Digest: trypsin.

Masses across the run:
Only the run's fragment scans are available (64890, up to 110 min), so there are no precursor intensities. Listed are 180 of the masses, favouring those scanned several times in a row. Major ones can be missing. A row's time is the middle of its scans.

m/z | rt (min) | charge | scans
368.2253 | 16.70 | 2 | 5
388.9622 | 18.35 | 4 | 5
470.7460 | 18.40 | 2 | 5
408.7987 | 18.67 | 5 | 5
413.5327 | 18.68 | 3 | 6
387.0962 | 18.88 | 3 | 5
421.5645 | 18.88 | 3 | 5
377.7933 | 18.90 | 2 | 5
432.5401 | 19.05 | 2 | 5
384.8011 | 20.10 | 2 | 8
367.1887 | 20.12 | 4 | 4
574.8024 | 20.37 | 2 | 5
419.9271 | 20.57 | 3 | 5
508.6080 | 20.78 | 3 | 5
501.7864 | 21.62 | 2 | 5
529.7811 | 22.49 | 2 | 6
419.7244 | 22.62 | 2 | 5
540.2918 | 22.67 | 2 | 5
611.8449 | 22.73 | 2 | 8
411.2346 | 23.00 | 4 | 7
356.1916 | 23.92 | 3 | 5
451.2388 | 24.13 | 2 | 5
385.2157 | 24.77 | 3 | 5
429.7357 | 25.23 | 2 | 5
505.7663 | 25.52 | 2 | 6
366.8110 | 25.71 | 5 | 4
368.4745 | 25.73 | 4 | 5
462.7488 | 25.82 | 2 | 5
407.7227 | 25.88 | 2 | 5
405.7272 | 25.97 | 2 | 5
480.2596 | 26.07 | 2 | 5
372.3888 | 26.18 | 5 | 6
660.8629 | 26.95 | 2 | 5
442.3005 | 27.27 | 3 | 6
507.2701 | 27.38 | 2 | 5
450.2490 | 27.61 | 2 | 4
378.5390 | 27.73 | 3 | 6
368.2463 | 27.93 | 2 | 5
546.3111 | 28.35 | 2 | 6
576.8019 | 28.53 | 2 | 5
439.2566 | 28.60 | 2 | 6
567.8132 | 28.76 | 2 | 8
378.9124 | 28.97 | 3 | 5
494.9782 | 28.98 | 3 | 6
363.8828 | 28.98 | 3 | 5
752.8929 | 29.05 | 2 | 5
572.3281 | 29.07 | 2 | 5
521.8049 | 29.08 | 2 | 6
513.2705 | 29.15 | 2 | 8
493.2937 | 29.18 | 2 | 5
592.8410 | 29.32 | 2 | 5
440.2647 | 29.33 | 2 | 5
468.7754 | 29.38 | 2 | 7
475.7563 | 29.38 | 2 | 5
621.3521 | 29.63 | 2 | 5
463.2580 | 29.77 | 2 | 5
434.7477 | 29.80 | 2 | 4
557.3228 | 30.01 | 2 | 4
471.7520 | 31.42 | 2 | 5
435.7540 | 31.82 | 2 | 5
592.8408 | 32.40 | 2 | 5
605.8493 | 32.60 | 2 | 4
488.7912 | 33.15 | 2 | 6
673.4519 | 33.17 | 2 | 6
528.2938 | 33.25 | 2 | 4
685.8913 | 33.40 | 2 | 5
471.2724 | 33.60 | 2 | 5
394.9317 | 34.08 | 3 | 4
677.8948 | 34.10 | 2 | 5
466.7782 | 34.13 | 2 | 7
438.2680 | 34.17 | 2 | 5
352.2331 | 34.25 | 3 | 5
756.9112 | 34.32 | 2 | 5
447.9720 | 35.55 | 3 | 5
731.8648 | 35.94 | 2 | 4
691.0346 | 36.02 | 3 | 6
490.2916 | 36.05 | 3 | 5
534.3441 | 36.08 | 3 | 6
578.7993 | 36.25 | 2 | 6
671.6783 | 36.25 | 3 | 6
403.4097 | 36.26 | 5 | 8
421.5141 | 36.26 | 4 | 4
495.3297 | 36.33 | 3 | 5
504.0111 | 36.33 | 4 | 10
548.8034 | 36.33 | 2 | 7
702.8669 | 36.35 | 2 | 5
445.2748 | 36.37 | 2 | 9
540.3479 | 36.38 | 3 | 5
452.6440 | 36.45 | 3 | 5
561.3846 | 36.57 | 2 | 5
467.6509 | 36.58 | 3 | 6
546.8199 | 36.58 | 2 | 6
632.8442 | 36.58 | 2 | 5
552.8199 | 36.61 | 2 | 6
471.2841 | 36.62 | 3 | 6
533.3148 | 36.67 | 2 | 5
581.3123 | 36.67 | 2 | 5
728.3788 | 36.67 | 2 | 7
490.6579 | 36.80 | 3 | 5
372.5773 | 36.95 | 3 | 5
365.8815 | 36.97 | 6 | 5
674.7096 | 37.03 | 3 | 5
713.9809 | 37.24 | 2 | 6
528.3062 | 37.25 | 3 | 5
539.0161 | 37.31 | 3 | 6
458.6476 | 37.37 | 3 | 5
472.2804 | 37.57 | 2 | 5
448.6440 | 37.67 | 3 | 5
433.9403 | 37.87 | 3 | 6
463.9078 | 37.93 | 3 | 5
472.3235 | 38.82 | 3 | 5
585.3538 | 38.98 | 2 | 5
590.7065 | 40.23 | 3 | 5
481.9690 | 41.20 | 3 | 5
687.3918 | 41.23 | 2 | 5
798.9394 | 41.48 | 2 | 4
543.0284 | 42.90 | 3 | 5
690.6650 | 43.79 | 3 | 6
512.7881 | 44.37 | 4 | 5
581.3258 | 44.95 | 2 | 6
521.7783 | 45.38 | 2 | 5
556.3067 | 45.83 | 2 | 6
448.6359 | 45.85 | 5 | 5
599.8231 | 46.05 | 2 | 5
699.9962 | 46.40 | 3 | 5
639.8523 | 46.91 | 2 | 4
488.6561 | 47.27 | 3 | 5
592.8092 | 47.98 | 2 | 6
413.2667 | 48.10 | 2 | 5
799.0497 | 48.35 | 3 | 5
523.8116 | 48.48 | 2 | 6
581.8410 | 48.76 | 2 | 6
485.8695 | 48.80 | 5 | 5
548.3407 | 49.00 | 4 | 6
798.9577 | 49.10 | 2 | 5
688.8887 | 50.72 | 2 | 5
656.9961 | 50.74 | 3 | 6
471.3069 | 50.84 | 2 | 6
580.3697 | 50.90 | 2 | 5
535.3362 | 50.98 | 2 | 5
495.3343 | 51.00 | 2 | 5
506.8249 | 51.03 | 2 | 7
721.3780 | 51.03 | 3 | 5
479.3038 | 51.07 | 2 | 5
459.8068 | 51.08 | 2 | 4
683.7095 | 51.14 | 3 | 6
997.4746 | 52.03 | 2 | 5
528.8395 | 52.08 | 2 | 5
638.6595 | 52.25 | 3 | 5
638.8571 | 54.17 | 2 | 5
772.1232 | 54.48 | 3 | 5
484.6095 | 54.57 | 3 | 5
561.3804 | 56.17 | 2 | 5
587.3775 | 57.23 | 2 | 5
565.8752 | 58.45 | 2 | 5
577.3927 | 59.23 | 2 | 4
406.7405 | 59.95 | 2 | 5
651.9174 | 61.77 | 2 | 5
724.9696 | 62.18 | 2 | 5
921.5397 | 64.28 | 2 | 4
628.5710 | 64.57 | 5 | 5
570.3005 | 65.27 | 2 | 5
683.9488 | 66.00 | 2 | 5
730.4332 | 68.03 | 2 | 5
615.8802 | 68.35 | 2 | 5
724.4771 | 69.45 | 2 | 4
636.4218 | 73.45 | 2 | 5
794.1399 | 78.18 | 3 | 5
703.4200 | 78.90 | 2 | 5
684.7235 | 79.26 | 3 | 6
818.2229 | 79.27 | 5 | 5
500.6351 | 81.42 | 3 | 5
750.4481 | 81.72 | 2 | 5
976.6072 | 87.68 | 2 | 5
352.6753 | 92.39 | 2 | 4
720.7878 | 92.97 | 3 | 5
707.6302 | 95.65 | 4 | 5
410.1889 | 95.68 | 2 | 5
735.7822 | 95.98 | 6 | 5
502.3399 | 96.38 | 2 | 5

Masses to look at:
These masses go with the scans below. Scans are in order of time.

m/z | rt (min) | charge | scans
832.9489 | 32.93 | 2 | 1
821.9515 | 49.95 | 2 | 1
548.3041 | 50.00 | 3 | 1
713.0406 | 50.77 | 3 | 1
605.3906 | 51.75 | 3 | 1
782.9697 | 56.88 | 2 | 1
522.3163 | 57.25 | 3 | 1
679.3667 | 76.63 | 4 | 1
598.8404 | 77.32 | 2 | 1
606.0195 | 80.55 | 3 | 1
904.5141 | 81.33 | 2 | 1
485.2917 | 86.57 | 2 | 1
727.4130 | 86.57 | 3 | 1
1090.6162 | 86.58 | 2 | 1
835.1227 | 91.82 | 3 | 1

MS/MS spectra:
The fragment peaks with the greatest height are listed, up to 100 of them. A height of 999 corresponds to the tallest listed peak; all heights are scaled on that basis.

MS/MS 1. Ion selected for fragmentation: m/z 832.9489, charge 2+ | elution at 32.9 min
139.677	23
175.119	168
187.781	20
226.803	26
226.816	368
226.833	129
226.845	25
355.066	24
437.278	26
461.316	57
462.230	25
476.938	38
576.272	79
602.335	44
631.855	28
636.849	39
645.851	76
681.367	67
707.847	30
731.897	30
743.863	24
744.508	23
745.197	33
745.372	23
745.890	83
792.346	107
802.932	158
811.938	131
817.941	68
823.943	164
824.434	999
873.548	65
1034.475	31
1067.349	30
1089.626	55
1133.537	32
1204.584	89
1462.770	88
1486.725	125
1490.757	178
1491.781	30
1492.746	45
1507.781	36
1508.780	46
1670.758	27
Proposed peptide: [TMTpro]-RAVIESENSAER (0.99)
Fragment assignments:
mz,ion
175.119,y1
461.316,b1
462.230,y4
576.272,y5
602.335,b8^2+
636.849,b9-18^2+
645.851,b9^2+
681.367,b10^2+
744.508,b4
745.890,b11^2+
792.346,y7
823.943,parent-18^2+
824.434,parent-17^2+
873.548,b5
1034.475,y9
1089.626,b7
1133.537,y10
1204.584,y11
1462.770,a11
1490.757,b11

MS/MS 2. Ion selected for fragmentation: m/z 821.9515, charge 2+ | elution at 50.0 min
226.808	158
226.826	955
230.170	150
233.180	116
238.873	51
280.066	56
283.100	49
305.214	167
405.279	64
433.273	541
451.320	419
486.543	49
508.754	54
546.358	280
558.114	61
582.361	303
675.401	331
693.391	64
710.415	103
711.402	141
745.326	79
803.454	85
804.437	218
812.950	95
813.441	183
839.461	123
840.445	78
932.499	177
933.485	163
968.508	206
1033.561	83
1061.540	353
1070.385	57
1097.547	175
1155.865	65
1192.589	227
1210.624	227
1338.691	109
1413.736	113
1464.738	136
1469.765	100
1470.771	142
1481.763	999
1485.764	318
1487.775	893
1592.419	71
Proposed peptide: [TMTpro]-QLEQ[Deamidated]EQMK[TMTpro] (0.60); [TMTpro]-QLEQEQ[Deamidated]MK[TMTpro] (0.35)
The site of the modification is ambiguous.
Fragment assignments under the best match:
mz,ion
305.214,cleaved tag
405.279,a1
433.273,b1
451.320,y1
546.358,b2
582.361,y2
675.401,b3
693.391,y3-17
710.415,y3
804.437,b4
812.950,parent-18^2+
813.441,parent-17^2+
839.461,y4
933.485,b5
968.508,y5
1061.540,b6
1097.547,y6
1192.589,b7
1210.624,y7

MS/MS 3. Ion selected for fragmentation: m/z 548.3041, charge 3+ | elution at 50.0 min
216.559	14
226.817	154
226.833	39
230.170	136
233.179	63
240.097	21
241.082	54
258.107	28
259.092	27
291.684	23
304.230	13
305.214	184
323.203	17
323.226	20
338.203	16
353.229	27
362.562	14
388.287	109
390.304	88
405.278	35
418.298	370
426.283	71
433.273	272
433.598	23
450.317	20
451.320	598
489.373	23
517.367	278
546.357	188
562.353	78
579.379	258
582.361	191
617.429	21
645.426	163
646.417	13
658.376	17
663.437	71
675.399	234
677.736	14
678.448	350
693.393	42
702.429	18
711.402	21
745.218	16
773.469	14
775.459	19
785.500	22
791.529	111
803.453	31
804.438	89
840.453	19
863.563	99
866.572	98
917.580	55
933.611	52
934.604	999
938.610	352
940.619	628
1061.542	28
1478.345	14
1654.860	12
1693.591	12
Proposed peptide: [TMTpro]-QLEQEQ[Deamidated]MK[TMTpro] (0.98)
Fragment assignments:
mz,ion
291.684,y2^2+
305.214,cleaved tag
405.278,a1
433.273,b1
451.320,y1
546.357,b2
582.361,y2
658.376,b3-17
675.399,b3
693.393,y3-18
711.402,y3
775.459,a4
803.453,b4
840.453,y4
1061.542,b6

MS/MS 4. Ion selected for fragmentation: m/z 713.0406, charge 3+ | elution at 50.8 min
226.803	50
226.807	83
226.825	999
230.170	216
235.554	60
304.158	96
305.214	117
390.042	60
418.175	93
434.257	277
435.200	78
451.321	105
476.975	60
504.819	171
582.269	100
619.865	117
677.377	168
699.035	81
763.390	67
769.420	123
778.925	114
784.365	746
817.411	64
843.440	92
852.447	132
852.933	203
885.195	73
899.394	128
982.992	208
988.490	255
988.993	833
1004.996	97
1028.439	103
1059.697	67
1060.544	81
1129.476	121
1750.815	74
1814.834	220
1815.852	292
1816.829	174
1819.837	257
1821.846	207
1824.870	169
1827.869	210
Proposed peptide: [TMTpro]-EAAK[TMTpro]TEDTTFMER (0.99)
Fragment assignments:
mz,ion
304.158,y2
305.214,cleaved tag
418.175,y3-17
434.257,b1
435.200,y3
504.819,b4^2+
582.269,y4
619.865,b6^2+
677.377,b7^2+
769.420,b9-18^2+
784.365,y6
843.440,b10-17^2+
899.394,y7
1028.439,y8
1129.476,y9

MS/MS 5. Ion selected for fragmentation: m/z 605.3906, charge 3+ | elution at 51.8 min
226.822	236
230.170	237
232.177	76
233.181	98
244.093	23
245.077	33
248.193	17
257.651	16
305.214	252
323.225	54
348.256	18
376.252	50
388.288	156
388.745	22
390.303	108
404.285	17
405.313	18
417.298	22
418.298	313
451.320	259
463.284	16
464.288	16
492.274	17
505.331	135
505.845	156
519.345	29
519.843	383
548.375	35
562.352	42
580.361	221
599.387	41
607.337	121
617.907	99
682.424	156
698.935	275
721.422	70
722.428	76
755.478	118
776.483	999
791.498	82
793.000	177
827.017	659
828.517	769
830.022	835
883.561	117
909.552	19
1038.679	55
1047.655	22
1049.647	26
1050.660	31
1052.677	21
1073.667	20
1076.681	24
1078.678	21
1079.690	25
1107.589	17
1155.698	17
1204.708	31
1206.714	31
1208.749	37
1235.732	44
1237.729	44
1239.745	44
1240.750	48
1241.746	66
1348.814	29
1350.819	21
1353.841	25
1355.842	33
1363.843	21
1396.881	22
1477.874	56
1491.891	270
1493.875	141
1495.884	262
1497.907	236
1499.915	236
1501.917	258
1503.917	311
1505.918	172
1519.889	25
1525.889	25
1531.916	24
Proposed peptide: [TMTpro]-LSTK[TMTpro]PVEK[TMTpro] (0.75); [TMTpro]-ISTK[TMTpro]PVEK[TMTpro] (0.25)
The sequence fits with Ile and with Leu.
Fragment assignments under the best match:
mz,ion
305.214,cleaved tag
388.745,y4^2+
390.303,a1
418.298,b1
451.320,y1
505.331,b2
519.843,b4^2+
562.352,y2-18
580.361,y2
599.387,parent-18^3+
617.907,b6^2+
682.424,b7^2+
698.935,y7^2+
776.483,y4
1038.679,b4
1363.843,b7

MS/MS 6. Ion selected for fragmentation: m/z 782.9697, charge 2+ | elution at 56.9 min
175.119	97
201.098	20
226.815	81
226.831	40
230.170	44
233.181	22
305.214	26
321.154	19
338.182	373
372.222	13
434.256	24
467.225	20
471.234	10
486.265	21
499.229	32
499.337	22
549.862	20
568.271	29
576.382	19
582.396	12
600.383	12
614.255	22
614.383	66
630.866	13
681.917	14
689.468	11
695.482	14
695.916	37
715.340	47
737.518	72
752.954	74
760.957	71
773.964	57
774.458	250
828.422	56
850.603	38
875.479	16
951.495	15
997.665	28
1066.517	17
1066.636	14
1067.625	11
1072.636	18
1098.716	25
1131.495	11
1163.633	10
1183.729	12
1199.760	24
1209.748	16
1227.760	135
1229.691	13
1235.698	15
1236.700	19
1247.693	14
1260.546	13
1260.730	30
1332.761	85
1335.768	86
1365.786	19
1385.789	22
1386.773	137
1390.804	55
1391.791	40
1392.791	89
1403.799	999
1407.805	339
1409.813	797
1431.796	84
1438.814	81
Proposed peptide: [TMTpro]-K[TMTpro]IFTEYR (0.99)
Fragment assignments:
mz,ion
175.119,y1
305.214,cleaved tag
321.154,y2-17
338.182,y2
467.225,y3
549.862,b4^2+
568.271,y4
614.383,b5^2+
695.916,b6^2+
715.340,y5
737.518,b1
773.964,parent-18^2+
774.458,parent-17^2+
828.422,y6
850.603,b2
997.665,b3
1098.716,b4
1199.760,a5
1209.748,b5-18
1227.760,b5

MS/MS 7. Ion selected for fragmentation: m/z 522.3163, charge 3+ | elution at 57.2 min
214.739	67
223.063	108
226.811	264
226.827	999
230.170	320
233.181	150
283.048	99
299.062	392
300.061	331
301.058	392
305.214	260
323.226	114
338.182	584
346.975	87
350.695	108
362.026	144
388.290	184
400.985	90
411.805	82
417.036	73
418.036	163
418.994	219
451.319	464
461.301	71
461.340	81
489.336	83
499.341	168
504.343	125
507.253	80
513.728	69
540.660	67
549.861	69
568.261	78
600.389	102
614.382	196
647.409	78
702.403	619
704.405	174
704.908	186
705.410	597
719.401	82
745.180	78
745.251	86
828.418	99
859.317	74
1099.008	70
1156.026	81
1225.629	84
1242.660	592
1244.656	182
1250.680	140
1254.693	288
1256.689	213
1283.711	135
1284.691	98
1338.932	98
Same neutral mass as scan 6, at another charge and at about the same time. Recurring here: scan 6's b4^2+, b5^2+, y2, y4 and y6.
Proposed peptide: [TMTpro]-K[TMTpro]IFTEYR (0.90)
Fragment assignments:
mz,ion
305.214,cleaved tag
338.182,y2
499.341,b3^2+
549.861,b4^2+
568.261,y4
614.382,b5^2+
828.418,y6

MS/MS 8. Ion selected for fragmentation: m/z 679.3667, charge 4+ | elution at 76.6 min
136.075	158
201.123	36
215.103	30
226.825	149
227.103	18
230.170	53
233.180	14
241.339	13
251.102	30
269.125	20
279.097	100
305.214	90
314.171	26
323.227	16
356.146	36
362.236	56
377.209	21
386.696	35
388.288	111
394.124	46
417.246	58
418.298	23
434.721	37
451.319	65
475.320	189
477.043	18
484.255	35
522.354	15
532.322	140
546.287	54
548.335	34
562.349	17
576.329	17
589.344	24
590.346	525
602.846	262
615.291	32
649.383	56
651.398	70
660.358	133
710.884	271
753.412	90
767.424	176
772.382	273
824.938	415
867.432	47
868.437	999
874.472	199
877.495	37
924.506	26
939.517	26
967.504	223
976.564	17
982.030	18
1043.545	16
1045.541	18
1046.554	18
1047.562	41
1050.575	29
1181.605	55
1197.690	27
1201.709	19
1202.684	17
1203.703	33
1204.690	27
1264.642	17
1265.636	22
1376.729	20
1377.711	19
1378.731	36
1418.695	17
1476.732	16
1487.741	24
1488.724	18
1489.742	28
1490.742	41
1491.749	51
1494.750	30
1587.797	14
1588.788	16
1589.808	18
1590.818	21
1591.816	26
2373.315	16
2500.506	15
Proposed peptide: [TMTpro]-GIDYDVVDLTDK[TMTpro]PEEIER (0.99)
Fragment assignments:
mz,ion
136.075,immonium Y
215.103,int. DV
227.103,int. PE
251.102,int. DY-28
279.097,int. DY
305.214,cleaved tag
314.171,int. DVV
356.146,int. PEE
362.236,b1
386.696,y6^2+
394.124,int. DYD
417.246,y3
475.320,b2
546.287,y4
548.335,int. DK[TMTpro]
562.349,a3
590.346,b3
602.846,y7^2+
649.383,int. TDK[TMTpro]
660.358,y8^2+
710.884,y9^2+
753.412,b4
767.424,y10^2+
772.382,y6
824.938,y11^2+
868.437,b5
874.472,y12^2+
967.504,b6
1181.605,b8
1204.690,y7
1377.711,b10-18

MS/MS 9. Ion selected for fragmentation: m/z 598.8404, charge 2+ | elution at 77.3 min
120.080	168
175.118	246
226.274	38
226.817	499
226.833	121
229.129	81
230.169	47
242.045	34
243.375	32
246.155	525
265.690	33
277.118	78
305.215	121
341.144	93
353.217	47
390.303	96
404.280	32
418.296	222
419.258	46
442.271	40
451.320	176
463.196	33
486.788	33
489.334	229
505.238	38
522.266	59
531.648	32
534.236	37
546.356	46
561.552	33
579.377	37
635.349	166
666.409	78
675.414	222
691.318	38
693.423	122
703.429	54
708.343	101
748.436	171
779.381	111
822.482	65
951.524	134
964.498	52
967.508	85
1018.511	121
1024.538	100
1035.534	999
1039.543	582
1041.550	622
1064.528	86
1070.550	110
Proposed peptide: [TMTpro]-IAWFEAR (0.99)
Fragment assignments:
mz,ion
120.080,immonium F
175.118,y1
229.129,y2-17
246.155,y2
305.215,cleaved tag
390.303,a1
418.296,b1
463.196,int. WFE
489.334,b2
505.238,y4-17
522.266,y4
534.236,int. AWFE
675.414,b3
691.318,y5-17
708.343,y5
779.381,y6
822.482,b4
951.524,b5

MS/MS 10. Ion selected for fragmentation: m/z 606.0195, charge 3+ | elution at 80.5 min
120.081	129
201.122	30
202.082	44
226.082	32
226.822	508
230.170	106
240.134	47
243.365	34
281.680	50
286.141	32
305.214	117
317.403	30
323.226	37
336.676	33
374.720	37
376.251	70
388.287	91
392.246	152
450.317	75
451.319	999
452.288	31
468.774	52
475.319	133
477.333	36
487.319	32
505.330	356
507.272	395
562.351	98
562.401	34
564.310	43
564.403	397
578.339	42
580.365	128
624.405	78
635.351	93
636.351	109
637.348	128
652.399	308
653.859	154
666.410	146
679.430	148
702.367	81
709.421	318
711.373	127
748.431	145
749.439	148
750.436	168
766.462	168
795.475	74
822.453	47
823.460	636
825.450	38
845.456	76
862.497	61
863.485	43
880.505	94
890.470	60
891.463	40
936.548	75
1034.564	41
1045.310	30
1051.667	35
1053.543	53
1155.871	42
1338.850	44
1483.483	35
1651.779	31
Proposed peptide: [TMTpro]-SLFGNLNSDLK[TMTpro] (0.99)
Fragment assignments:
mz,ion
120.081,immonium F
202.082,int. NS
305.214,cleaved tag
392.246,b1
451.319,y1
477.333,a2
487.319,b2-18
505.330,b2
564.403,y2
624.405,a3
652.399,b3
679.430,y3
709.421,b4
749.439,y4-17
766.462,y4
823.460,b5
862.497,y5-18
863.485,y5-17
880.505,y5
936.548,b6

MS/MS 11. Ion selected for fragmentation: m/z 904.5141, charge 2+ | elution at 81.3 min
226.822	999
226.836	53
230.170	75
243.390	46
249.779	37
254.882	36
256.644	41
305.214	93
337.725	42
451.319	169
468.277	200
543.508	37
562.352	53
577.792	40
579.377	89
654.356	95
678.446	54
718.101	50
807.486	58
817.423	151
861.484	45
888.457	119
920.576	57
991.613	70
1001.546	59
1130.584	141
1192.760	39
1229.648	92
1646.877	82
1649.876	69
Proposed peptide: [TMTpro]-YWYALEVQK[TMTpro] (0.99)
Fragment assignments:
mz,ion
305.214,cleaved tag
451.319,y1
468.277,b1
562.352,y2-17
579.377,y2
654.356,b2
678.446,y3
807.486,y4
817.423,b3
888.457,b4
920.576,y5
991.613,y6
1001.546,b5
1130.584,b6
1229.648,b7

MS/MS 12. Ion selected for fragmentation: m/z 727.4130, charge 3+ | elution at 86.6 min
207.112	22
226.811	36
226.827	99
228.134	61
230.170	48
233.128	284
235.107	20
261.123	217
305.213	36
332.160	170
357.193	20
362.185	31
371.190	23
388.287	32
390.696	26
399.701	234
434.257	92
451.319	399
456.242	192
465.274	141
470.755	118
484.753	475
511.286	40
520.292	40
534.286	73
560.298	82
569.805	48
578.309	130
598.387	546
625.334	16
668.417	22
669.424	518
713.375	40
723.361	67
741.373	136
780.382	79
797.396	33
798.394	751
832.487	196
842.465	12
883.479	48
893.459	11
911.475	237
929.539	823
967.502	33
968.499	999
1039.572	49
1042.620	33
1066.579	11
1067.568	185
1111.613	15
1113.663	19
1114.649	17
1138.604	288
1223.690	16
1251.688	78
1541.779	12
Proposed peptide: [TMTpro]-EGSYGLGVALPYAFK[TMTpro] (0.99)
Fragment assignments:
mz,ion
207.112,int. YA-28
228.134,int. GLG
233.128,int. PY-28
235.107,int. YA
261.123,int. PY
305.213,cleaved tag
332.160,int. PYA
434.257,b1
451.319,y1
465.274,y5^2+
560.298,b3-18
578.309,b3
598.387,y2
669.424,y3
713.375,a4
723.361,b4-18
741.373,b4
780.382,b5-18
798.394,b5
832.487,y4
883.479,a6
893.459,b6-18
911.475,b6
929.539,y5
968.499,b7
1039.572,a8
1042.620,y6
1067.568,b8
1113.663,y7
1138.604,b9
1223.690,a10
1251.688,b10

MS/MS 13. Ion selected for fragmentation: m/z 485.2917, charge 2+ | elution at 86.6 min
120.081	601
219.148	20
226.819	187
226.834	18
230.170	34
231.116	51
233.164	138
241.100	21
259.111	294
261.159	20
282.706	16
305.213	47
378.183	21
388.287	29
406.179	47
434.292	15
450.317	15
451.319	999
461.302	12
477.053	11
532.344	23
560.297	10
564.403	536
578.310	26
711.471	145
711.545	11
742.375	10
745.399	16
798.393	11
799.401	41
Proposed peptide: none found

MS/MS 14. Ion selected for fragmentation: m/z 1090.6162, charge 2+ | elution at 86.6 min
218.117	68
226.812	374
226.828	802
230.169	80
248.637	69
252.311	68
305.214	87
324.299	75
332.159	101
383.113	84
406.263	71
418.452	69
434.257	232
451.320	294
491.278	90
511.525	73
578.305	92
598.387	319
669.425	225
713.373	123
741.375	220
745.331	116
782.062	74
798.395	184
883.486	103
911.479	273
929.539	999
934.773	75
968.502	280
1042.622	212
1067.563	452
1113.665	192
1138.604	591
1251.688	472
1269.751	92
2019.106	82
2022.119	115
The same neutral mass as scan 12, at another charge and at about the same time. Shared peaks include scan 12's b9, b10, y1, y2, y3, y5, y6 and y7.
Proposed peptide: [TMTpro]-EGSYGLGVALPYAFK[TMTpro] (0.99)
Fragment assignments:
mz,ion
305.214,cleaved tag
332.159,int. PYA
406.263,a1
434.257,b1
451.320,y1
491.278,b2
578.305,b3
598.387,y2
669.425,y3
713.373,a4
741.375,b4
798.395,b5
883.486,a6
911.479,b6
929.539,y5
968.502,b7
1042.622,y6
1067.563,b8
1113.665,y7
1138.604,b9
1251.688,b10
1269.751,y9

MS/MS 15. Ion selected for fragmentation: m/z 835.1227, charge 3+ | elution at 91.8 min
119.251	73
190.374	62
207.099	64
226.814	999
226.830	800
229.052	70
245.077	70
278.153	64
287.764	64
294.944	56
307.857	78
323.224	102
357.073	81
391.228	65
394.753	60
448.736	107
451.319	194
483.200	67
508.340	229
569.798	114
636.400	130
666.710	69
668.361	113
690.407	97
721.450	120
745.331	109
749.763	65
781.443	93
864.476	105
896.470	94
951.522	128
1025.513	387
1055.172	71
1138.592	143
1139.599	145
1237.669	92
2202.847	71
Proposed peptide: [TMTpro]-TFDLDELVTTLSGGNGAGK[TMTpro] (0.99)
Fragment assignments:
mz,ion
451.319,y1
508.340,y2
636.400,y4
668.361,b3
781.443,b4
864.476,y7
896.470,b5
951.522,y8
1025.513,b6
1138.592,b7
1139.599,b7 isotope
1237.669,b8

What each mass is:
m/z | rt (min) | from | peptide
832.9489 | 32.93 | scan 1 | [TMTpro]-RAVIESENSAER
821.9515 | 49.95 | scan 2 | [TMTpro]-QLEQ[Deamidated]EQMK[TMTpro] (site uncertain)
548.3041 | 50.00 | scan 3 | [TMTpro]-QLEQEQ[Deamidated]MK[TMTpro]
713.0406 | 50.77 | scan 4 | [TMTpro]-EAAK[TMTpro]TEDTTFMER
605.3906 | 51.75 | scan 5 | [TMTpro]-LSTK[TMTpro]PVEK[TMTpro] (I or L uncertain)
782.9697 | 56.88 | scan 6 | [TMTpro]-K[TMTpro]IFTEYR
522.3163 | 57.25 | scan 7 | [TMTpro]-K[TMTpro]IFTEYR
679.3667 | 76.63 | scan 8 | [TMTpro]-GIDYDVVDLTDK[TMTpro]PEEIER
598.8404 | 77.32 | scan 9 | [TMTpro]-IAWFEAR
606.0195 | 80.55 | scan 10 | [TMTpro]-SLFGNLNSDLK[TMTpro]
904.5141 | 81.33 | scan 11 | [TMTpro]-YWYALEVQK[TMTpro]
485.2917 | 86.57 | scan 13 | not assigned
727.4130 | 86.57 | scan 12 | [TMTpro]-EGSYGLGVALPYAFK[TMTpro]
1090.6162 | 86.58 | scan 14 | [TMTpro]-EGSYGLGVALPYAFK[TMTpro]
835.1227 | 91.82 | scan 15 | [TMTpro]-TFDLDELVTTLSGGNGAGK[TMTpro]